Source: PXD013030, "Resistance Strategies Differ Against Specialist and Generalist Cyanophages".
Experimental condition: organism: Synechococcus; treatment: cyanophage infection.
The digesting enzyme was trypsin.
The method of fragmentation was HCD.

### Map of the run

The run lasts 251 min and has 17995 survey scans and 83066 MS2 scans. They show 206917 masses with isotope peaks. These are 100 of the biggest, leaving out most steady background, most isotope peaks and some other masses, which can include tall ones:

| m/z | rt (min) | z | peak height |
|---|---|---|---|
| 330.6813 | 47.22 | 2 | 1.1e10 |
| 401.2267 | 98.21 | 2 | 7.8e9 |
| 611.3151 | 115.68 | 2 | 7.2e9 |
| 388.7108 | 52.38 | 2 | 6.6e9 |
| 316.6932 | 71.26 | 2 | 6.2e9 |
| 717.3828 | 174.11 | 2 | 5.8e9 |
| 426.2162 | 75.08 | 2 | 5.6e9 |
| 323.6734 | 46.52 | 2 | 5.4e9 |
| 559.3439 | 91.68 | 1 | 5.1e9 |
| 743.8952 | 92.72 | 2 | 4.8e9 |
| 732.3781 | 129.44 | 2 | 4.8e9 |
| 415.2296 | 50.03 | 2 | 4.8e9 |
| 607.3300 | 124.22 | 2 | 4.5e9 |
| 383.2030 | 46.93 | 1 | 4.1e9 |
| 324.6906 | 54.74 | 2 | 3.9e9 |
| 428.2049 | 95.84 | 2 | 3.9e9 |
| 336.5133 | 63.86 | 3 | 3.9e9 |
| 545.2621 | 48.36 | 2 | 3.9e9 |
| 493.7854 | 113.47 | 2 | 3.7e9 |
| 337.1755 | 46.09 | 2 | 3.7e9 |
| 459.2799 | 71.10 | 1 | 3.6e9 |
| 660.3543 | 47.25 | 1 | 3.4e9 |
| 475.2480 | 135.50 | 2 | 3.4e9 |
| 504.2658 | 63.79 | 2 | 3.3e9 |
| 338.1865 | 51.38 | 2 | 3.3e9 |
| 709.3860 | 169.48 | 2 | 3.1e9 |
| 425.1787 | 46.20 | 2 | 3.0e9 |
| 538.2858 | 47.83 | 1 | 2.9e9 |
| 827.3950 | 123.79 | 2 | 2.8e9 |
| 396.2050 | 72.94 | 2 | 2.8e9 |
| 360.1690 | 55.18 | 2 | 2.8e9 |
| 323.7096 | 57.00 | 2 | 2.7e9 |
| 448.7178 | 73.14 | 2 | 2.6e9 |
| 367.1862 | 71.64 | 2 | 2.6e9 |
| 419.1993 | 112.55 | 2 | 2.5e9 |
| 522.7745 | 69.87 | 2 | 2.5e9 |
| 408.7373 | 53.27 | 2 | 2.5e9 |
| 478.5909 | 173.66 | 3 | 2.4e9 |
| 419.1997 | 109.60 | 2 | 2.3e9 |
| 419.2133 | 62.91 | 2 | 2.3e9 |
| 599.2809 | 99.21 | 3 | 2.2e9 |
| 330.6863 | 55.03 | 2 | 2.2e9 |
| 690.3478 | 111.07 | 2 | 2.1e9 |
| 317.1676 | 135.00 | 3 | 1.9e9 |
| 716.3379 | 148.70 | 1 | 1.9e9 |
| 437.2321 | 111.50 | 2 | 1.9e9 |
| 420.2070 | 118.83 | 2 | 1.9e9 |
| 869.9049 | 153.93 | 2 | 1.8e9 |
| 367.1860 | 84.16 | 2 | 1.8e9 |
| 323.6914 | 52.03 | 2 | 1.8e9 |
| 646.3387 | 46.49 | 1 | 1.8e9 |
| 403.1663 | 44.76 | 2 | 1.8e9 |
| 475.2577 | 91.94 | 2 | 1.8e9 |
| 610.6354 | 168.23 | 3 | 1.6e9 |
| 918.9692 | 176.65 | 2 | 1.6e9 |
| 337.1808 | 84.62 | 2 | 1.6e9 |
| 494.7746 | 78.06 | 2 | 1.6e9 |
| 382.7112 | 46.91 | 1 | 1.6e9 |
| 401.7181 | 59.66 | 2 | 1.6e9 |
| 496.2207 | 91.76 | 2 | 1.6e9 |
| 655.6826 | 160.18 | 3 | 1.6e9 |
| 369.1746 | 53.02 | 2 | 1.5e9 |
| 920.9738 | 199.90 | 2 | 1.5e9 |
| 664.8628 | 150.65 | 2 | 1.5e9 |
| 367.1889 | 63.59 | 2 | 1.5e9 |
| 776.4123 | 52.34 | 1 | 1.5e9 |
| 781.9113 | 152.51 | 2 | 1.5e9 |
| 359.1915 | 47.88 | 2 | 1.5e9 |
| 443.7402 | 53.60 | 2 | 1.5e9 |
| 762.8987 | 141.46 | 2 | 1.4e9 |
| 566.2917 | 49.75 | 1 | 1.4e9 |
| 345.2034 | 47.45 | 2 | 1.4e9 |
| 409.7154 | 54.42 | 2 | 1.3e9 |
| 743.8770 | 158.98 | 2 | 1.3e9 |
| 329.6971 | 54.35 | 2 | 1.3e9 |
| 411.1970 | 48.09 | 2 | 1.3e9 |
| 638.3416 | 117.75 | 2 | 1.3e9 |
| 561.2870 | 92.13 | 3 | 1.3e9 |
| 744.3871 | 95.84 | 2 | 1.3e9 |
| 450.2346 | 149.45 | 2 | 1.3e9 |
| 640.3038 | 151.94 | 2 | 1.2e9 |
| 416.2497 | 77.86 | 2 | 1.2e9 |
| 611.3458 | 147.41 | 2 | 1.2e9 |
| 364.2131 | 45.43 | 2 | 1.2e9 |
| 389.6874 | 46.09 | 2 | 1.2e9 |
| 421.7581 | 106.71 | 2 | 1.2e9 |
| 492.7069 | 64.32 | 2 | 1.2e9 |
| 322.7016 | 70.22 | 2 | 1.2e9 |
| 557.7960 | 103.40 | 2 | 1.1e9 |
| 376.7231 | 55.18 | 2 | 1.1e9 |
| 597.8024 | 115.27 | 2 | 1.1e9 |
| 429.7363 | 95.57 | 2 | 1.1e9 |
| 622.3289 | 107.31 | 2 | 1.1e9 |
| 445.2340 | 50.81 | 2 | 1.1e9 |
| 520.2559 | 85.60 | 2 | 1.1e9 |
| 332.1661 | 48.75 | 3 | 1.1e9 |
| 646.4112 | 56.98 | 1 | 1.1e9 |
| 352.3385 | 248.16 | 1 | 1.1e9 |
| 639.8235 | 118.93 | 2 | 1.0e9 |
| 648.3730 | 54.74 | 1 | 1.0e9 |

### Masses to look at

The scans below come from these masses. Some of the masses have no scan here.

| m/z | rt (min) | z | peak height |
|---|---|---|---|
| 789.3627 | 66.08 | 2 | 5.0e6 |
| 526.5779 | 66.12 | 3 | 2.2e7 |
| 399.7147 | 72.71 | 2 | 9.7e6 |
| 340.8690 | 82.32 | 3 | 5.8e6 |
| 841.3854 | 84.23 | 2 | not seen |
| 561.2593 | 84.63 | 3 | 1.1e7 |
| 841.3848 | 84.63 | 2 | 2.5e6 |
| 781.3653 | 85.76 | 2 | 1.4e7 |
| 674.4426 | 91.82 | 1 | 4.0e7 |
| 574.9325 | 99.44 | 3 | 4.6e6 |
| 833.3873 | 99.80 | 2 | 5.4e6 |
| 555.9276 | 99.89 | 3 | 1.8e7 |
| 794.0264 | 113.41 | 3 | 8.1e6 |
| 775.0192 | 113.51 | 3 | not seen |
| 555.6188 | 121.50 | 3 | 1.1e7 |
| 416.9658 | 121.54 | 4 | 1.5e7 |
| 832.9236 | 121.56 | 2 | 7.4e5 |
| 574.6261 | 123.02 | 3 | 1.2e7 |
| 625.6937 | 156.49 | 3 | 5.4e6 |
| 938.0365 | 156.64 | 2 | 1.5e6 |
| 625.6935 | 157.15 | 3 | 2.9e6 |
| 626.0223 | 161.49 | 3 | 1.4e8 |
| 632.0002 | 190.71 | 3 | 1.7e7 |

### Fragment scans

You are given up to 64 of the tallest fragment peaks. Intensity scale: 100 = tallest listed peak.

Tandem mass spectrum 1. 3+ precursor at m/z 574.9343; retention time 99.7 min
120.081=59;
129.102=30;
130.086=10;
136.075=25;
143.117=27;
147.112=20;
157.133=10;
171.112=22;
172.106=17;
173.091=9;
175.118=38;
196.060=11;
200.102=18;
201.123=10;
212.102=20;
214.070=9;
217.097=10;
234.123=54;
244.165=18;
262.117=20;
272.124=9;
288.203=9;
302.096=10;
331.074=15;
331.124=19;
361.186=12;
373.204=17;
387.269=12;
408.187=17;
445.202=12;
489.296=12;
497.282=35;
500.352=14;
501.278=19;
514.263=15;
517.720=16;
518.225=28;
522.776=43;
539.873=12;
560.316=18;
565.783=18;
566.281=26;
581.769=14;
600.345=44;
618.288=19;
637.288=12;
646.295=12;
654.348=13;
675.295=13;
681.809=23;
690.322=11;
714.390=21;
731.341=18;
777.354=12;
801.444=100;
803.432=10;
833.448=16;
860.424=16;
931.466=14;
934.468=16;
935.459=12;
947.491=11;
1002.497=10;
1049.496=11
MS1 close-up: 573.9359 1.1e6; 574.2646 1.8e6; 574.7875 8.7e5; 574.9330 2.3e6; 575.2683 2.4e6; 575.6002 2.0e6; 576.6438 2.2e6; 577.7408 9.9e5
Fragment matches: 147.112: y1, 618.288: y5, 860.424: y7, 931.466: y8, 1002.497: y9, 581.769: y10^2+, 646.295: y11^2+, 681.809: y12^2+, 731.341: y13^2+, 262.117: b2, 361.186: b3, 129.102: y1-H2O, 130.086: y1-NH3, 637.288: y11-H2O^2+, 234.123: a2, 200.102: AAG internal, 120.081: imm F
Best match: NFVAEC(+57.02)AAGK(+57.02)PEMNK [0.70]

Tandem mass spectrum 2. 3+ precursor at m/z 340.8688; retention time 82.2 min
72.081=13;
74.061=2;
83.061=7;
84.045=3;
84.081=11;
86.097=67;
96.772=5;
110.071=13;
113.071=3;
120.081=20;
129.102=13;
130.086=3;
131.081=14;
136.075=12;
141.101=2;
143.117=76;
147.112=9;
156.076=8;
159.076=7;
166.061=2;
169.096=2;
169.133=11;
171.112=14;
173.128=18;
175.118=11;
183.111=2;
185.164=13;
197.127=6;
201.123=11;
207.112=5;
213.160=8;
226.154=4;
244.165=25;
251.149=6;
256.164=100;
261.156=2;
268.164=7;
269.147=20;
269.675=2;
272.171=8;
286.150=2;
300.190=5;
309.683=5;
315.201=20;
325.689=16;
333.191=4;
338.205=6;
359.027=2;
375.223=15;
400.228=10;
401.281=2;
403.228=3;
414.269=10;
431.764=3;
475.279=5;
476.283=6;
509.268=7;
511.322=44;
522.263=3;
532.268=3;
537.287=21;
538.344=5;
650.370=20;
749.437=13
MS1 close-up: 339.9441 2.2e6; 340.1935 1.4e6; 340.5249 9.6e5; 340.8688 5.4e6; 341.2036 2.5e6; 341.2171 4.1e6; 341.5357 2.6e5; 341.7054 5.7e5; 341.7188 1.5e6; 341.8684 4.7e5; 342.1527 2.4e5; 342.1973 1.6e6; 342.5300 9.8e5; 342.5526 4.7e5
Fragment matches: 175.118: y1, 272.171: y2, 400.228: y3, 537.287: y4, 269.147: y4^2+, 650.370: y5, 325.689: y5^2+, 431.764: y7^2+, 475.279: y8^2+, 159.076: b2, 131.081: a2, 244.165: a3, 300.190: SIV internal, 72.081: imm V, 84.045: imm Q-NH3, 86.097: imm L/I, 110.071: imm H
Best match: ASIVLHQPR [0.99]

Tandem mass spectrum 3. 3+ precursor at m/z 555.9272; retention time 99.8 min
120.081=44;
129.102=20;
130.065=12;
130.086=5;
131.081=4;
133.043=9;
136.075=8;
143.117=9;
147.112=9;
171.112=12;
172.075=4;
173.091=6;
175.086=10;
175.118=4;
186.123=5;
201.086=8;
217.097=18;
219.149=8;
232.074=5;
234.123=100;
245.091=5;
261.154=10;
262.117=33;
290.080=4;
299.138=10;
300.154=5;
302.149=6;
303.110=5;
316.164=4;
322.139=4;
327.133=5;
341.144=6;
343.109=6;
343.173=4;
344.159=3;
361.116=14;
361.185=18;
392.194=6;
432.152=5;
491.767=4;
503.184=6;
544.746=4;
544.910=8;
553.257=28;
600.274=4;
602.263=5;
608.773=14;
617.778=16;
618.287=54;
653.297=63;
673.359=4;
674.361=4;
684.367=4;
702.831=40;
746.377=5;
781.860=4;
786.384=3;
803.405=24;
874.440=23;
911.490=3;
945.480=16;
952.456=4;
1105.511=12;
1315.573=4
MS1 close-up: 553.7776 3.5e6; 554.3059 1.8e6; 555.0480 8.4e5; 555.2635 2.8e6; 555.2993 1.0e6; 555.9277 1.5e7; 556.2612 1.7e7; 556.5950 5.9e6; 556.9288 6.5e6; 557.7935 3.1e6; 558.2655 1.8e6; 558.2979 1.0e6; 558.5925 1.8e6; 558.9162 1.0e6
Fragment matches: 147.112: y1, 261.154: y2, 131.081: y2^2+, 392.194: y3, 618.287: y5, 746.377: y6, 803.405: y7, 874.440: y8, 945.480: y9, 1105.511: y10, 553.257: y10^2+, 617.778: y11^2+, 653.297: y12^2+, 702.831: y13^2+, 262.117: b2, 361.185: b3, 129.102: y1-H2O, 130.086: y1-NH3, 600.274: y5-H2O, 786.384: y7-NH3, 544.746: y10-NH3^2+, 608.773: y11-H2O^2+, 245.091: b2-NH3, 343.173: b3-H2O, 344.159: b3-NH3, 234.123: a2, 143.117: VA-CO internal, 171.112: VA internal, 173.091: AE-CO internal, 186.123: GK internal, 201.086: AE internal, 232.074: C(+57.02)A internal, 290.080: EC(+57.02) internal, 300.154: VAE internal, 303.110: C(+57.02)AA internal, 361.116: AEC(+57.02) internal, 432.152: AEC(+57.02)A internal, 120.081: imm F, 133.043: imm C(cam)
Best match: NFVAEC(+57.02)AAGKPEMNK [0.99]

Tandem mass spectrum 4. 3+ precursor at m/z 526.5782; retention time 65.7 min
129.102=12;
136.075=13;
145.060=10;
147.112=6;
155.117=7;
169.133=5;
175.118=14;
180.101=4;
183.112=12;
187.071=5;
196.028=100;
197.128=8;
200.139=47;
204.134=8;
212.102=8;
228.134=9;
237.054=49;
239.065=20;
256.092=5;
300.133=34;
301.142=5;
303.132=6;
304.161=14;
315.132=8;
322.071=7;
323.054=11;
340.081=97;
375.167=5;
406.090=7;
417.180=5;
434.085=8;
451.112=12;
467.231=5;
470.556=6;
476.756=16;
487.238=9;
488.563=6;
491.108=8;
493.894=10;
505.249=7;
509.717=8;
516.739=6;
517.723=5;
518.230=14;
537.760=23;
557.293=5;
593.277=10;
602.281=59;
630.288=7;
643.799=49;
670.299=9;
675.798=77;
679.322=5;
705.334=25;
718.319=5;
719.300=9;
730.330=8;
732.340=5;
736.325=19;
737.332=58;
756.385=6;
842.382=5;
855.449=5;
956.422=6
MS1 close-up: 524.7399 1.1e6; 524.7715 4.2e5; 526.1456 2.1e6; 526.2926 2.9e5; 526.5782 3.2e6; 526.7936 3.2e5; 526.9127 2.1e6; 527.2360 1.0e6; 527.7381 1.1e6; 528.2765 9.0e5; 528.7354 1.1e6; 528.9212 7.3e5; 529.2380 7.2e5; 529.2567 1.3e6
Fragment matches: 175.118: y1, 304.161: y2, 730.330: y6, 487.238: y8^2+, 537.760: y9^2+, 602.281: y10^2+, 675.798: y11^2+, 732.340: y12^2+, 488.563: y12^3+, 228.134: b2, 375.167: b3, 593.277: y10-H2O^2+, 643.799: y11-CH4SO^2+, 200.139: a2
Best match: NLM(+15.99)ETSRPEAEER [0.99]

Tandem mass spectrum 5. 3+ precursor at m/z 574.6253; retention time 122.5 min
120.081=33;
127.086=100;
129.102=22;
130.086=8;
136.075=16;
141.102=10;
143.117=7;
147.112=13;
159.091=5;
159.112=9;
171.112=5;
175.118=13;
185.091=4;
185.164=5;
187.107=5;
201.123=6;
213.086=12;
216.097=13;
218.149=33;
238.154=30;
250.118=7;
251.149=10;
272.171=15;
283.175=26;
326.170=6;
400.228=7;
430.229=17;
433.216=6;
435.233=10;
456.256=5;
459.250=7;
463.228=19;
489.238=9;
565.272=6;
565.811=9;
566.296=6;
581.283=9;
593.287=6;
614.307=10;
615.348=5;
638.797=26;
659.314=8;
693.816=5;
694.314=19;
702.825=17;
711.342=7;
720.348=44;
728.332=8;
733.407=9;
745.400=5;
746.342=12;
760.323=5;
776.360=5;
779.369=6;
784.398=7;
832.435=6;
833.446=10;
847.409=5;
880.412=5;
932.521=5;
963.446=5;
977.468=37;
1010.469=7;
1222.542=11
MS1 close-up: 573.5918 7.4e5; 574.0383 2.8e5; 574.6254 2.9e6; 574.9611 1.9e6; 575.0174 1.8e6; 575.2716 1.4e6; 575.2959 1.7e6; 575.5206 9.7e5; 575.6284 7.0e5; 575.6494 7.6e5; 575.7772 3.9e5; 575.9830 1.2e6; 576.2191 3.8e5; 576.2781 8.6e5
Fragment matches: 147.112: y1, 218.149: y2, 430.229: y4, 593.287: y5, 779.369: y6, 880.412: y7, 977.468: y8, 489.238: y8^2+, 614.307: y10^2+, 720.348: y12^2+, 784.398: y13^2+, 283.175: b2, 745.400: b6, 129.102: y1-H2O, 130.086: y1-NH3, 201.123: y2-NH3, 711.342: y12-H2O^2+, 127.086: a1, 185.091: PD-CO internal, 213.086: PD internal, 251.149: IH internal, 326.170: PDI internal, 463.228: PDIH internal, 760.323: PTWYPD internal, 136.075: imm Y, 159.091: imm W
Best match: (+57.02)-PKPDIHPTWYPDAK [0.60]; alternatively PK(+57.02)PDIHPTWYPDAK [0.25]
Positional isomers that this scan does not fully resolve.

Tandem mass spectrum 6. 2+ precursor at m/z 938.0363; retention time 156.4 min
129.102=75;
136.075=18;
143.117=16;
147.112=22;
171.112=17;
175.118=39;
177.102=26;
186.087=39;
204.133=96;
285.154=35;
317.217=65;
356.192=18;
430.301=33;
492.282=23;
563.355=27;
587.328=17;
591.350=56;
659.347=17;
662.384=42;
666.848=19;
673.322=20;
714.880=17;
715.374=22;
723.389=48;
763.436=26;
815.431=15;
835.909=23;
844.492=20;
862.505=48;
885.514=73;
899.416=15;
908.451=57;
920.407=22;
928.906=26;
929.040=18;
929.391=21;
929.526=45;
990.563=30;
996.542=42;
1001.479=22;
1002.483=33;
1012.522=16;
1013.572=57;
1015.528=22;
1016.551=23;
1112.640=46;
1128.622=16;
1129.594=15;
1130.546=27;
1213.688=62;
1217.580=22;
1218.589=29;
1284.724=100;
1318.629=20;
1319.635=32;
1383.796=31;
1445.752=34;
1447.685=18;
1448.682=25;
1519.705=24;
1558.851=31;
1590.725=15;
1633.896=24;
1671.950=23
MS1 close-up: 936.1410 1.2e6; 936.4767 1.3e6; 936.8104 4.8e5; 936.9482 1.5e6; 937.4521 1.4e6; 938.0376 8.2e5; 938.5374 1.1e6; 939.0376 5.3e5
Fragment matches: 147.112: y1, 204.133: y2, 317.217: y3, 430.301: y4, 885.514: y9, 1013.572: y10, 1112.640: y11, 1213.688: y12, 1284.724: y13, 1383.796: y14, 1633.896: y16, 492.282: b4, 591.350: b5, 662.384: b6, 763.436: b7, 862.505: b8, 990.563: b9, 666.848: b13^2+, 723.389: b14^2+, 1558.851: b15, 1671.950: b16, 129.102: y1-H2O, 996.542: y10-NH3, 844.492: b8-H2O, 714.880: b14-NH3^2+, 563.355: a5, 929.040: parent-H2O^2+, 929.526: parent-NH3^2+, 143.117: VA-CO internal, 171.112: VA internal, 186.087: QG internal, 285.154: VQG internal, 136.075: imm Y
Best match: KLSYVATVQGNGNLLIGK [0.99]

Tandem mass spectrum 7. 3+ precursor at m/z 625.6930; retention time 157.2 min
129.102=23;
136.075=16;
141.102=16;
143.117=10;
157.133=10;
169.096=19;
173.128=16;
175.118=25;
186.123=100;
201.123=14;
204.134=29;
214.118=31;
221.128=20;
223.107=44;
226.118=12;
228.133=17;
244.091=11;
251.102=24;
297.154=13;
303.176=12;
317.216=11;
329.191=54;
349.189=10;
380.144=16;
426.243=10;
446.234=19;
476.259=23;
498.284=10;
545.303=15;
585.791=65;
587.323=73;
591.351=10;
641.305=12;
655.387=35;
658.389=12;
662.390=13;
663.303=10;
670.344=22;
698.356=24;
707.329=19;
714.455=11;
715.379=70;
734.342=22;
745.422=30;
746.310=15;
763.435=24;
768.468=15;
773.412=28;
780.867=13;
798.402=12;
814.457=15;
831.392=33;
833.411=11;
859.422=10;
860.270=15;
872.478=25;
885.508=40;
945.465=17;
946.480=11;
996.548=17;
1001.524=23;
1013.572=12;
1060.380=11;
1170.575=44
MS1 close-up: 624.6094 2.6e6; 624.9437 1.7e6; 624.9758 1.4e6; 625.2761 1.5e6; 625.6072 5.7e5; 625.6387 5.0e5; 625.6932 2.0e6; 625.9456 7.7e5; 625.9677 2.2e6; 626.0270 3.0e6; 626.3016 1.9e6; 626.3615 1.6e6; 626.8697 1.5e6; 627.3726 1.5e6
The same neutral mass as scan 6, in a different charge state. Recurring here: scan 6's b5, b6, b7, y2, y3, y9 and y10.
Fragment matches: 204.134: y2, 317.216: y3, 714.455: y7, 885.508: y9, 1013.572: y10, 545.303: y16^3+, 591.351: b5, 662.390: b6, 763.435: b7, 129.102: y1-H2O, 186.123: y2-H2O, 996.548: y10-NH3, 745.422: b7-H2O, 136.075: imm Y
Best match: KLSYVATVQGNGNLLIGK [0.90]

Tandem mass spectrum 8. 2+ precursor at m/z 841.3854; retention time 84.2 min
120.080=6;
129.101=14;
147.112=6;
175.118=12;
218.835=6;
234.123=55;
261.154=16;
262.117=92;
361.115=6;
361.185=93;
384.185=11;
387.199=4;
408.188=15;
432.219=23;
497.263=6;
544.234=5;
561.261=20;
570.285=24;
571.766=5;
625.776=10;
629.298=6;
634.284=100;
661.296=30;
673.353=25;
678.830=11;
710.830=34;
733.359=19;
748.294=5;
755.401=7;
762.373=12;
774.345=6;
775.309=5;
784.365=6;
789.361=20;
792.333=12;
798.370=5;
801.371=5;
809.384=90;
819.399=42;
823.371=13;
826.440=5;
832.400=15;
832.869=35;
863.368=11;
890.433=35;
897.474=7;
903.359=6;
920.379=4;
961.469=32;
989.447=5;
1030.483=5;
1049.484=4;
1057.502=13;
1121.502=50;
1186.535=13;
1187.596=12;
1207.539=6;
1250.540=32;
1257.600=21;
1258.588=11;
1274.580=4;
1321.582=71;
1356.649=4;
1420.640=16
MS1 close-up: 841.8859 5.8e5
Against scan 3, the neutral mass is about 16.00 Da heavier. The peaks in common include that scan's b2, b3, y1 and y2. Moved by the same mass: that scan's y3 to 408.188, y5 to 634.284, y6 to 762.373, y7 to 819.399, y8 to 890.433.
Fragment matches: 147.112: y1, 261.154: y2, 408.188: y3, 634.284: y5, 762.373: y6, 819.399: y7, 890.433: y8, 961.469: y9, 1121.502: y10, 1250.540: y11, 625.776: y11^2+, 1321.582: y12, 661.296: y12^2+, 1420.640: y13, 710.830: y13^2+, 784.365: y14^2+, 262.117: b2, 361.185: b3, 432.219: b4, 561.261: b5, 792.333: b7, 863.368: b8, 920.379: b9, 1274.580: b12, 129.101: y1-H2O, 570.285: y5-CH4SO, 755.401: y7-CH4SO, 826.440: y8-CH4SO, 897.474: y9-CH4SO, 1057.502: y10-CH4SO, 629.298: y12-CH4SO^2+, 1356.649: y13-CH4SO, 678.830: y13-CH4SO^2+, 544.234: b5-NH3, 775.309: b7-NH3, 903.359: b9-NH3, 1030.483: b10-H2O, 234.123: a2, 809.384: parent-CH4SO^2+, 832.869: parent-NH3^2+, 361.115: AEC(+57.02) internal, 120.080: imm F
Best match: NFVAEC(+57.02)AAGKPEM(+15.99)NK [0.99]

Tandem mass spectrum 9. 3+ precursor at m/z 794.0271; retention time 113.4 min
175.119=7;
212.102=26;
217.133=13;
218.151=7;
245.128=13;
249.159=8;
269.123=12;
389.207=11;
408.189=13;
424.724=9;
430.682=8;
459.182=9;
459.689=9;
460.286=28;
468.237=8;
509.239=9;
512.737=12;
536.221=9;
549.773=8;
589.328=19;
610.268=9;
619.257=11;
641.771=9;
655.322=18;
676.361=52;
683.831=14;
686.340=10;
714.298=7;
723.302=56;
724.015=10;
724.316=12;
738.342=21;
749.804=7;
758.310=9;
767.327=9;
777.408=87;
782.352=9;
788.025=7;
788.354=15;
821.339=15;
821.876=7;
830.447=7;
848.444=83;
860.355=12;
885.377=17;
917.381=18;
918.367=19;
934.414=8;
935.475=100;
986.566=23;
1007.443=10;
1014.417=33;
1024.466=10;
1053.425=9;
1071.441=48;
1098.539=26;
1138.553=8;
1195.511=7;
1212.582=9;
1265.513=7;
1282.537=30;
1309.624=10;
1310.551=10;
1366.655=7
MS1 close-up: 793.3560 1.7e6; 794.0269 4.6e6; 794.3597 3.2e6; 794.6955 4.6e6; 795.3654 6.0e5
Fragment matches: 218.151: y2, 460.286: y4, 589.328: y5, 676.361: y6, 777.408: y7, 389.207: y7^2+, 848.444: y8, 424.724: y8^2+, 935.475: y9, 468.237: y9^2+, 1098.539: y10, 549.773: y10^2+, 1212.582: y11, 1309.624: y12, 655.322: y12^2+, 1366.655: y13, 683.831: y13^2+, 821.876: y15^2+, 245.128: b2, 408.189: b3, 509.239: b4, 738.342: b6, 885.377: b7, 1014.417: b8, 1071.441: b9, 1282.537: b11, 1007.443: b9-CH4SO, 1053.425: b9-H2O, 1265.513: b11-NH3, 217.133: a2, 788.025: parent-H2O^3+, 788.354: parent-NH3^3+, 212.102: PN internal, 269.123: GPN internal
Best match: FPYTTQM(+15.99)EGPNYSATSEGK(+57.02)AK [0.60]; alternatively PFYTTQM(+15.99)EGPNYSATSEGK(+57.02)AK [0.10]
These differ by one swap of neighbours.

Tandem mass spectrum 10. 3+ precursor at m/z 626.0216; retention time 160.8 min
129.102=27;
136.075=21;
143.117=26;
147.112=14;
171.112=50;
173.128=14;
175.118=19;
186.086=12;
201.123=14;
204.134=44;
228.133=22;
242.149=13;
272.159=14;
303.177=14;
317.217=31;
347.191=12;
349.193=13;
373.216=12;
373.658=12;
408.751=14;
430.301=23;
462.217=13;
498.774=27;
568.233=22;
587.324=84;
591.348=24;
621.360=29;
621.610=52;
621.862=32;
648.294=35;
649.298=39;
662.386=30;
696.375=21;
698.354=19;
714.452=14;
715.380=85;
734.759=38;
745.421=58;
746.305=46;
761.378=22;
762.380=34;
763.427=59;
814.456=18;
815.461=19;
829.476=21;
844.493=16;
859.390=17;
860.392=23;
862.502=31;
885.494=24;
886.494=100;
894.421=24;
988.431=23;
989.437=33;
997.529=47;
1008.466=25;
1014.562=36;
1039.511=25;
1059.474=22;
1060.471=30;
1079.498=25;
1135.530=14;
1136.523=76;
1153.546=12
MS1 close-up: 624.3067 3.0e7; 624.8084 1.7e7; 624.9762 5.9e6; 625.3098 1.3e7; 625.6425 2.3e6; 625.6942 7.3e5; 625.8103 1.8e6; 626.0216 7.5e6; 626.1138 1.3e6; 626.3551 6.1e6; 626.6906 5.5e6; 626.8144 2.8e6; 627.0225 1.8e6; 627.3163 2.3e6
Compared with scan 6, this peptide measures about 0.98 Da heavier. Recurring here: scan 6's b5, b6, b7, b8, y1, y2, y3 and y4. Moved by the same mass: scan 6's y9 to 886.494, y10 to 1014.562.
Fragment matches: 147.112: y1, 204.134: y2, 317.217: y3, 430.301: y4, 714.452: y7, 829.476: y8, 886.494: y9, 1014.562: y10, 591.348: b5, 662.386: b6, 763.427: b7, 862.502: b8, 129.102: y1-H2O, 997.529: y10-NH3, 745.421: b7-H2O, 373.216: b7-H2O^2+, 844.493: b8-H2O, 272.159: VAT internal, 136.075: imm Y
Best match: KLSYVATVQGN(+0.98)GNLLIGK [0.98]

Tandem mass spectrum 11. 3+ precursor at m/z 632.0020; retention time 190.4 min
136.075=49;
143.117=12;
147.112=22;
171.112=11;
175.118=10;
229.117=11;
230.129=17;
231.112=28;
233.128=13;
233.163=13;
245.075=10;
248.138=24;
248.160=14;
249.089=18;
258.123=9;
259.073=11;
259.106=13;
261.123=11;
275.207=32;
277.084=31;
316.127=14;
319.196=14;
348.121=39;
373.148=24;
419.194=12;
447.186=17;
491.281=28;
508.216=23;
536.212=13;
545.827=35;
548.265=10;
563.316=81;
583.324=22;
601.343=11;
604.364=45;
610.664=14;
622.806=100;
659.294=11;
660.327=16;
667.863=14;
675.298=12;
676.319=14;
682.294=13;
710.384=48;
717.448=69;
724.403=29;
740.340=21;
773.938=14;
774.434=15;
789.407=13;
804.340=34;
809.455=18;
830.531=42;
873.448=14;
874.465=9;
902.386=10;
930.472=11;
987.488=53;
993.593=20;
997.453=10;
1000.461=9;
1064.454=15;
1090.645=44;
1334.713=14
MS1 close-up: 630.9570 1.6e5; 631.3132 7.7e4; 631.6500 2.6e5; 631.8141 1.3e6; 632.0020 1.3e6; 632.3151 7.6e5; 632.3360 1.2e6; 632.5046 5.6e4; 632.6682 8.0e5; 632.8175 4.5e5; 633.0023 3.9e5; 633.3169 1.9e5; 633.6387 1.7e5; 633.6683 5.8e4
Fragment matches: 147.112: y1, 275.207: y2, 491.281: y4, 604.364: y5, 717.448: y6, 830.531: y7, 993.593: y8, 1090.645: y9, 545.827: y9^2+, 1334.713: y11, 667.863: y11^2+, 724.403: y12^2+, 773.938: y13^2+, 809.455: y14^2+, 277.084: b2, 348.121: b3, 447.186: b4, 675.298: b6, 804.340: b7, 1064.454: b9, 601.343: y10-H2O^2+, 259.073: b2-H2O, 740.340: b7-CH4SO, 1000.461: b9-CH4SO, 249.089: a2, 419.194: a4, 610.664: parent-CH4SO^3+, 143.117: AV-CO internal, 171.112: AV internal, 229.117: LD internal, 233.128: PY-CO internal, 245.075: DE internal, 261.123: PY internal, 136.075: imm Y, 774.434: y13^2+ isotope
Best match: M(+15.99)EAVLDEPYILLTDKK [0.99]

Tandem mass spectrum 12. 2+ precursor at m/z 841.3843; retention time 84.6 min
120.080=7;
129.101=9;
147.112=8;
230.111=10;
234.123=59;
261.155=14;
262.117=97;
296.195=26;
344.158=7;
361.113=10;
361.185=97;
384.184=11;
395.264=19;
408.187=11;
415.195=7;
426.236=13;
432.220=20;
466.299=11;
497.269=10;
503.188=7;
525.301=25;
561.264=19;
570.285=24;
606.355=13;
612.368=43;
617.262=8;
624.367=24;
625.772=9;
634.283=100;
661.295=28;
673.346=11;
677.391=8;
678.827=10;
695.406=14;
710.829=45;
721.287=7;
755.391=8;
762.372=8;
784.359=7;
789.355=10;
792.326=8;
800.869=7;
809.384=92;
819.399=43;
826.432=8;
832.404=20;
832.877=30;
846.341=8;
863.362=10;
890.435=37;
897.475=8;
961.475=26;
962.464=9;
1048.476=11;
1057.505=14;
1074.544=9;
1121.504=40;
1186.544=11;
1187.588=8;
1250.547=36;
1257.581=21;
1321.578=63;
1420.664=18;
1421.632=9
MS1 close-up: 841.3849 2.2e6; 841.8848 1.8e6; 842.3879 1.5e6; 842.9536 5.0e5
The same precursor as scan 8 and at about the same time. Shared peaks include that scan's y10, y11, y11^2+, y12, y12^2+, y13, y13^2+ and y14^2+.
Fragment matches: 147.112: y1, 261.155: y2, 408.187: y3, 634.283: y5, 762.372: y6, 819.399: y7, 890.435: y8, 961.475: y9, 1121.504: y10, 1250.547: y11, 625.772: y11^2+, 1321.578: y12, 661.295: y12^2+, 1420.664: y13, 710.829: y13^2+, 784.359: y14^2+, 262.117: b2, 361.185: b3, 432.220: b4, 561.264: b5, 721.287: b6, 792.326: b7, 863.362: b8, 1048.476: b10, 1421.632: b13, 129.101: y1-H2O, 570.285: y5-CH4SO, 617.262: y5-NH3, 826.432: y8-CH4SO, 897.475: y9-CH4SO, 1057.505: y10-CH4SO, 1186.544: y11-CH4SO, 1257.581: y12-CH4SO, 678.827: y13-CH4SO^2+, 344.158: b3-NH3, 415.195: b4-NH3, 846.341: b8-NH3, 234.123: a2, 809.384: parent-CH4SO^2+, 832.877: parent-NH3^2+, 361.113: AEC(+57.02) internal, 120.080: imm F
Best match: NFVAEC(+57.02)AAGKPEM(+15.99)NK [0.99]

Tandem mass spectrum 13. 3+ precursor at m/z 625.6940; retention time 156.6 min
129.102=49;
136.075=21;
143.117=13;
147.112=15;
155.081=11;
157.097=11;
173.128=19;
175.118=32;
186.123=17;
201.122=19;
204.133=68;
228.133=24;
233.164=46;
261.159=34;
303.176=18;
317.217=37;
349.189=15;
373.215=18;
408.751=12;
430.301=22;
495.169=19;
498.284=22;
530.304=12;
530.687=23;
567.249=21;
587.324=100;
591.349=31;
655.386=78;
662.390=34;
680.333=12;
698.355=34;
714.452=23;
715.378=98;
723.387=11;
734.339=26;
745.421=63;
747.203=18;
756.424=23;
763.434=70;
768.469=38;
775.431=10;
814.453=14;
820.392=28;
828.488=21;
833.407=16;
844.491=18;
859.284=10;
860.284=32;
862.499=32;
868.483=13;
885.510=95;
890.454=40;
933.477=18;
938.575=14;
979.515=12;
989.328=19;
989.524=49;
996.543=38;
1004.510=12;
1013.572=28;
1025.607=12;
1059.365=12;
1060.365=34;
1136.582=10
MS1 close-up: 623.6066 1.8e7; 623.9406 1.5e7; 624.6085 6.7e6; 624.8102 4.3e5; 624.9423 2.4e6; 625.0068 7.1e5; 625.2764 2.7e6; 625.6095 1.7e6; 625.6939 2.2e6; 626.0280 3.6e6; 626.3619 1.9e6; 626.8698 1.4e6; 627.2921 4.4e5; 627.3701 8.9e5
The same neutral mass as scan 6, at another charge and at about the same time. Shared peaks include that scan's b8, b14^2+, y1, y2, y3, y4, y9 and y10.
Fragment matches: 147.112: y1, 204.133: y2, 317.217: y3, 430.301: y4, 714.452: y7, 828.488: y8, 885.510: y9, 1013.572: y10, 591.349: b5, 662.390: b6, 763.434: b7, 862.499: b8, 723.387: b14^2+, 129.102: y1-H2O, 186.123: y2-H2O, 868.483: y9-NH3, 996.543: y10-NH3, 745.421: b7-H2O, 373.215: b7-H2O^2+, 844.491: b8-H2O, 136.075: imm Y
Best match: KLSYVATVQGNGNLLIGK [0.99]

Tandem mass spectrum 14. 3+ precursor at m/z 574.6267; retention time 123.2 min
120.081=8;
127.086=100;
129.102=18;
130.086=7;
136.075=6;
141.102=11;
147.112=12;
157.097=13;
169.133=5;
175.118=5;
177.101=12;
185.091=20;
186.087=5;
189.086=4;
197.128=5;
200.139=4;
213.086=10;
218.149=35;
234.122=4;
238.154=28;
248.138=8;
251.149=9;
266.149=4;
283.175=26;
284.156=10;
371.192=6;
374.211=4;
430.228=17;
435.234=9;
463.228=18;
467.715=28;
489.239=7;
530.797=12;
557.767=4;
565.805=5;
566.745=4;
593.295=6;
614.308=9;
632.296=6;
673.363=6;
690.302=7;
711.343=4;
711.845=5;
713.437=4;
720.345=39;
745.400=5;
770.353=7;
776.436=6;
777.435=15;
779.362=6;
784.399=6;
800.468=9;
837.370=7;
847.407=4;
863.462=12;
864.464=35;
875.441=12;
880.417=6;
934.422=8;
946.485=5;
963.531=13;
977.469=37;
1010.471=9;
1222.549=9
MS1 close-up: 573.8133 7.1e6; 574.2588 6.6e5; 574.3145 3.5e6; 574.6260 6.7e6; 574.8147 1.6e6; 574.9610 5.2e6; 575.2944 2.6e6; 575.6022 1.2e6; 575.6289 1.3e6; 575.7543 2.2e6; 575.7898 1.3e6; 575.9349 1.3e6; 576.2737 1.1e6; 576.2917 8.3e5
Fragment matches: 147.112: y1, 218.149: y2, 430.228: y4, 593.295: y5, 779.362: y6, 880.417: y7, 977.469: y8, 489.239: y8^2+, 557.767: y9^2+, 614.308: y10^2+, 720.345: y12^2+, 784.399: y13^2+, 283.175: b2, 745.400: b6, 129.102: y1-H2O, 130.086: y1-NH3, 200.139: y2-H2O, 711.343: y12-H2O^2+, 266.149: b2-NH3, 127.086: a1, 185.091: PD-CO internal, 213.086: PD internal, 251.149: IH internal, 463.228: PDIH internal, 136.075: imm Y, 711.845: y12-H2O^2+ isotope
Best match: (+57.02)-PKPDIHPTWYPDAK [0.55]; alternatively PK(+57.02)PDIHPTWYPDAK [0.30]
Positional isomers that this scan does not fully resolve.

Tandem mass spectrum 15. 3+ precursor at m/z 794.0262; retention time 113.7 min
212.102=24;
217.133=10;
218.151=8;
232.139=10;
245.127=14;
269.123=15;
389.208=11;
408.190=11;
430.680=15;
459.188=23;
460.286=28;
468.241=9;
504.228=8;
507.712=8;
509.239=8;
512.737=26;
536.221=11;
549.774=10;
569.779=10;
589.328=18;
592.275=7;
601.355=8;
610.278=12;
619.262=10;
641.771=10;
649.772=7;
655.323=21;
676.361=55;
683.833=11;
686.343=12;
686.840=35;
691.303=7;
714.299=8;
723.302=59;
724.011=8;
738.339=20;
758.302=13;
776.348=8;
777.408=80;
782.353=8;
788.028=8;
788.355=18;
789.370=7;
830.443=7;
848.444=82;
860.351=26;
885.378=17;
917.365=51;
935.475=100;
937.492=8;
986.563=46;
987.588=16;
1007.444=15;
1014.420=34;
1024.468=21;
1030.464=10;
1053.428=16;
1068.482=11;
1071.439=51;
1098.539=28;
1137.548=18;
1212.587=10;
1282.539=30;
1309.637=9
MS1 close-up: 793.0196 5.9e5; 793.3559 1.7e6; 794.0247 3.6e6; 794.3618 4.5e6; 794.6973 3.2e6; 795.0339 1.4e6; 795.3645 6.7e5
Fragment matches: 218.151: y2, 460.286: y4, 589.328: y5, 676.361: y6, 777.408: y7, 389.208: y7^2+, 848.444: y8, 935.475: y9, 468.241: y9^2+, 1098.539: y10, 549.774: y10^2+, 1212.587: y11, 1309.637: y12, 655.323: y12^2+, 683.833: y13^2+, 1068.482: y19^2+, 245.127: b2, 408.190: b3, 509.239: b4, 610.278: b5, 738.339: b6, 885.378: b7, 1014.420: b8, 1071.439: b9, 1282.539: b11, 830.443: y8-H2O, 592.275: b5-H2O, 1007.444: b9-CH4SO, 1053.428: b9-H2O, 217.133: a2, 788.028: parent-H2O^3+, 788.355: parent-NH3^3+, 212.102: PN internal, 269.123: GPN internal
Best match: FPYTTQM(+15.99)EGPNYSATSEGK(+57.02)AK [0.55]; alternatively PFYTTQM(+15.99)EGPNYSATSEGK(+57.02)AK [0.15]
These differ by one swap of neighbours.

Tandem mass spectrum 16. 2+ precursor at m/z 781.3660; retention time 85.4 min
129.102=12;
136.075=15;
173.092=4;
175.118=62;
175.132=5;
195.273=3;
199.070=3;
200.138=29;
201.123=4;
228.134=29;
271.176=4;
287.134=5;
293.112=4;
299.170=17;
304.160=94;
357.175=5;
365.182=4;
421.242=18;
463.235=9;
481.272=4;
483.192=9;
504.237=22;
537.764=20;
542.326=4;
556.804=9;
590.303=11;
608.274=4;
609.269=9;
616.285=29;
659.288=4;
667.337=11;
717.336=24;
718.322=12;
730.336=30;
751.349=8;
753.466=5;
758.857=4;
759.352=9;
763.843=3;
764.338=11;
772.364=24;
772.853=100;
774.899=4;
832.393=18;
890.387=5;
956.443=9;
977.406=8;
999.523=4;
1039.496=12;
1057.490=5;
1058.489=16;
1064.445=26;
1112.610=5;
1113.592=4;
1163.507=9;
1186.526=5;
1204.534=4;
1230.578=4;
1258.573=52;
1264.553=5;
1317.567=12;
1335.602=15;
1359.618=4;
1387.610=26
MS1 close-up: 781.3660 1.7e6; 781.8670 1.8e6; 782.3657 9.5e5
Against scan 4, the neutral mass is about 16.00 Da lighter. Recurring here: scan 4's b2, y1, y2, y6 and y9^2+.
Fragment matches: 175.118: y1, 304.160: y2, 504.237: y4, 730.336: y6, 537.764: y9^2+, 228.134: b2, 832.393: b7, 1058.489: b9, 1258.573: b11, 1387.610: b12, 287.134: y2-NH3, 956.443: y8-NH3, 1057.490: y9-NH3, 1186.526: y10-NH3, 1317.567: y11-NH3, 659.288: y11-NH3^2+, 200.138: a2, 1230.578: a11, 1359.618: a12, 772.364: parent-H2O^2+, 772.853: parent-NH3^2+
Best match: NLMETSRPEAEER [0.99]

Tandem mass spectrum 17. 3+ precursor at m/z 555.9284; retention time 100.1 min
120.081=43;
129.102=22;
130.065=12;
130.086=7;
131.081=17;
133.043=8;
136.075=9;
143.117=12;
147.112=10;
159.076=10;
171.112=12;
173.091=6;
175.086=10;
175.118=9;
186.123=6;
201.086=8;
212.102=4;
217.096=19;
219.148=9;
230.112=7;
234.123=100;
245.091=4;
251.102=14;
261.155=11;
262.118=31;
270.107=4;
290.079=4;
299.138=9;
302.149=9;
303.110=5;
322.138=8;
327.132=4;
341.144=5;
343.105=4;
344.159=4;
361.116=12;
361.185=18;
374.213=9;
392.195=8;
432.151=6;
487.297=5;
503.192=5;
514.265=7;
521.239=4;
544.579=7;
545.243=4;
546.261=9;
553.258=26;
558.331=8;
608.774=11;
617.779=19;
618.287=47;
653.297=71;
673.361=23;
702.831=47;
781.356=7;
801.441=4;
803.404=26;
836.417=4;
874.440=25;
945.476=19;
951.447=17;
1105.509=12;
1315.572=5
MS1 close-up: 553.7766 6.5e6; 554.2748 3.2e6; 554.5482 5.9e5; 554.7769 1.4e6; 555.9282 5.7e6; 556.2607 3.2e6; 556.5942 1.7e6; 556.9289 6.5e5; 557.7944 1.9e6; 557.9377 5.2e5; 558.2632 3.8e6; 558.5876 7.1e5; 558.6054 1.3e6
The same precursor as scan 3 and at about the same time. Recurring here: scan 3's y7, y8, y9, y10, y10^2+, y11^2+, y12^2+ and y13^2+.
Fragment matches: 147.112: y1, 261.155: y2, 131.081: y2^2+, 392.195: y3, 521.239: y4, 618.287: y5, 803.404: y7, 874.440: y8, 945.476: y9, 1105.509: y10, 553.258: y10^2+, 617.779: y11^2+, 653.297: y12^2+, 702.831: y13^2+, 262.118: b2, 361.185: b3, 129.102: y1-H2O, 130.086: y1-NH3, 608.774: y11-H2O^2+, 245.091: b2-NH3, 344.159: b3-NH3, 234.123: a2, 143.117: VA-CO internal, 171.112: VA internal, 173.091: AE-CO internal, 186.123: GK internal, 201.086: AE internal, 290.079: EC(+57.02) internal, 303.110: C(+57.02)AA internal, 343.105: AEC(+57.02)-H2O internal, 361.116: AEC(+57.02) internal, 432.151: AEC(+57.02)A internal, 120.081: imm F, 133.043: imm C(cam)
Best match: NFVAEC(+57.02)AAGKPEMNK [0.99]

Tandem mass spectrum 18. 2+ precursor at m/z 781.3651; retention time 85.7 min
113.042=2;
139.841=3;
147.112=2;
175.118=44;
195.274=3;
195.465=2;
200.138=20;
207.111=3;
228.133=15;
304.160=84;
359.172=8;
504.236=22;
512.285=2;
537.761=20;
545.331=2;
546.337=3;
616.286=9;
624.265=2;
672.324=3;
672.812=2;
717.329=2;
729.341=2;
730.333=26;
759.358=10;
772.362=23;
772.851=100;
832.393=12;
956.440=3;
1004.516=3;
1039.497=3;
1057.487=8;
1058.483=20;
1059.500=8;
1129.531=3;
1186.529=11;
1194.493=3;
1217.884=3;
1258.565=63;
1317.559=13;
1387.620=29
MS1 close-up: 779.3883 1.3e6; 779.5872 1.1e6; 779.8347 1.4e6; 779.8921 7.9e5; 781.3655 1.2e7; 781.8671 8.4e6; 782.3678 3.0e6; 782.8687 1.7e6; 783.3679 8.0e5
The same precursor as scan 16 and at about the same time. The peaks in common include that scan's b9, b11, b12, y1, y2, y4, y6 and y9^2+.
Fragment matches: 175.118: y1, 304.160: y2, 504.236: y4, 730.333: y6, 537.761: y9^2+, 228.133: b2, 359.172: b3, 832.393: b7, 1058.483: b9, 1129.531: b10, 1258.565: b11, 1387.620: b12, 956.440: y8-NH3, 1057.487: y9-NH3, 1186.529: y10-NH3, 1317.559: y11-NH3, 200.138: a2, 772.362: parent-H2O^2+, 772.851: parent-NH3^2+
Best match: NLMETSRPEAEER [0.99]

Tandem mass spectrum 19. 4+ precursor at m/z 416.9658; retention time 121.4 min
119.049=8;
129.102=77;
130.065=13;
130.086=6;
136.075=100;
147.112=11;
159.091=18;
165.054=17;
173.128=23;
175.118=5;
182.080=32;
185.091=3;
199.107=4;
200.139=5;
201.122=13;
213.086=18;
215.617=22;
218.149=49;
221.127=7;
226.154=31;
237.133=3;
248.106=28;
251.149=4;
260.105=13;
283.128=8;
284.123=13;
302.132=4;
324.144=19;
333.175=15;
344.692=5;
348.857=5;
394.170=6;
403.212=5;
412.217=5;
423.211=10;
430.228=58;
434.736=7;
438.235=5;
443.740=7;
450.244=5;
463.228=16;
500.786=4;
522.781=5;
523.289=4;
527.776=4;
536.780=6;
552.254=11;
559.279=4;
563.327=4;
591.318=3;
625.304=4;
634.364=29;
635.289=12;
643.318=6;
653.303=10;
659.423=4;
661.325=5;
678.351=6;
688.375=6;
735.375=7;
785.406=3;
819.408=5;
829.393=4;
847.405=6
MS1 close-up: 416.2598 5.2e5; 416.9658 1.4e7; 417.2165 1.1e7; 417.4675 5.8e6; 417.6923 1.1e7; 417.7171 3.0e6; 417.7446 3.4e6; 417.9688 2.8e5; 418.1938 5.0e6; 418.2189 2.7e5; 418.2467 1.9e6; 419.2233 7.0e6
Fragment matches: 147.112: y1, 218.149: y2, 333.175: y3, 430.228: y4, 215.617: y4^2+, 226.154: b2, 438.235: b4, 688.375: b6, 344.692: b6^2+, 443.740: b8^2+, 536.780: b9^2+, 129.102: y1-H2O, 130.086: y1-NH3, 200.139: y2-H2O, 201.122: y2-NH3, 412.217: y4-H2O, 434.736: b8-H2O^2+, 527.776: b9-H2O^2+, 185.091: PD-CO internal, 199.107: PT internal, 213.086: PD internal, 251.149: IH internal, 284.123: PDA internal, 463.228: PDIH internal, 661.325: PDIHPT internal, 136.075: imm Y, 159.091: imm W
Best match: PKPDIHPTWYPDAK [0.99]

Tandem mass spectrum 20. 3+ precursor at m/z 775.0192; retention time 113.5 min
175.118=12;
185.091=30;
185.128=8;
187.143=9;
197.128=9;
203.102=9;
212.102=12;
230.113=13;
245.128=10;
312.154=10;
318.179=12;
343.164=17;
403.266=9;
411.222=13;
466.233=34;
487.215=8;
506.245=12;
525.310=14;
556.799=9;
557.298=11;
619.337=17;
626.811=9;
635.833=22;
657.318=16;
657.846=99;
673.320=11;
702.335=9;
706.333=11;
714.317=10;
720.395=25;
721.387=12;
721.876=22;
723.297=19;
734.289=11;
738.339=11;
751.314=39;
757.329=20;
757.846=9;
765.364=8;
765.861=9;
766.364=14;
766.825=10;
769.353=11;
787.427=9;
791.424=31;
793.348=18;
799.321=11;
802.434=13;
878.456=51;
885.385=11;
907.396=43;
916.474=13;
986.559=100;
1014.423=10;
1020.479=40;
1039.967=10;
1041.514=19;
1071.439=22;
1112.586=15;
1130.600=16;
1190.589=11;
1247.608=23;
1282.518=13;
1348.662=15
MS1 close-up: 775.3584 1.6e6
Fragment matches: 403.266: y4, 619.337: y6, 720.395: y7, 791.424: y8, 878.456: y9, 1041.514: y10, 626.811: y12^2+, 793.348: y15^2+, 1039.967: y19^2+, 245.128: b2, 738.339: b6, 885.385: b7, 1014.423: b8, 1071.439: b9, 1282.518: b11, 769.353: parent-NH3^3+
Best match: FPYTTQM(+15.99)EGPNYSATSEGKAK [0.99]

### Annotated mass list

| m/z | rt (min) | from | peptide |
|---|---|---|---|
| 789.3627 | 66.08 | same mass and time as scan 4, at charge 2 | NLM(+15.99)ETSRPEAEER |
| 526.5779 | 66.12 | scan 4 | NLM(+15.99)ETSRPEAEER |
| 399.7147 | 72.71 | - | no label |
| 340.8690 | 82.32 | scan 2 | ASIVLHQPR |
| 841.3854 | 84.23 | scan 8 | NFVAEC(+57.02)AAGKPEM(+15.99)NK |
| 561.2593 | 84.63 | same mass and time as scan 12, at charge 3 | NFVAEC(+57.02)AAGKPEM(+15.99)NK |
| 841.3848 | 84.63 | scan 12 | NFVAEC(+57.02)AAGKPEM(+15.99)NK |
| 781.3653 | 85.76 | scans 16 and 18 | NLMETSRPEAEER |
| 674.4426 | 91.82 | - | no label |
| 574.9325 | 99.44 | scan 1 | NFVAEC(+57.02)AAGK(+57.02)PEMNK (uncertain) |
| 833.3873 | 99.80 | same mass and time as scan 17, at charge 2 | NFVAEC(+57.02)AAGKPEMNK |
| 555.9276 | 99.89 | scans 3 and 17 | NFVAEC(+57.02)AAGKPEMNK |
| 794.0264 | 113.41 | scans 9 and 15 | FPYTTQM(+15.99)EGPNYSATSEGK(+57.02)AK (uncertain) |
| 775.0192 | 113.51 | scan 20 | FPYTTQM(+15.99)EGPNYSATSEGKAK |
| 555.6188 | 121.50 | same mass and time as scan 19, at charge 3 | PKPDIHPTWYPDAK |
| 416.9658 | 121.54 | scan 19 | PKPDIHPTWYPDAK |
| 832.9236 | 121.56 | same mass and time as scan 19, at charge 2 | PKPDIHPTWYPDAK |
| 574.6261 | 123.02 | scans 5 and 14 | (+57.02)-PKPDIHPTWYPDAK (site uncertain) |
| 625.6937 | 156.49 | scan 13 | KLSYVATVQGNGNLLIGK |
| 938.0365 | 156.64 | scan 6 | KLSYVATVQGNGNLLIGK |
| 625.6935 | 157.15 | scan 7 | KLSYVATVQGNGNLLIGK |
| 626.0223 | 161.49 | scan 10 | KLSYVATVQGN(+0.98)GNLLIGK |
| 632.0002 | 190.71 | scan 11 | M(+15.99)EAVLDEPYILLTDKK |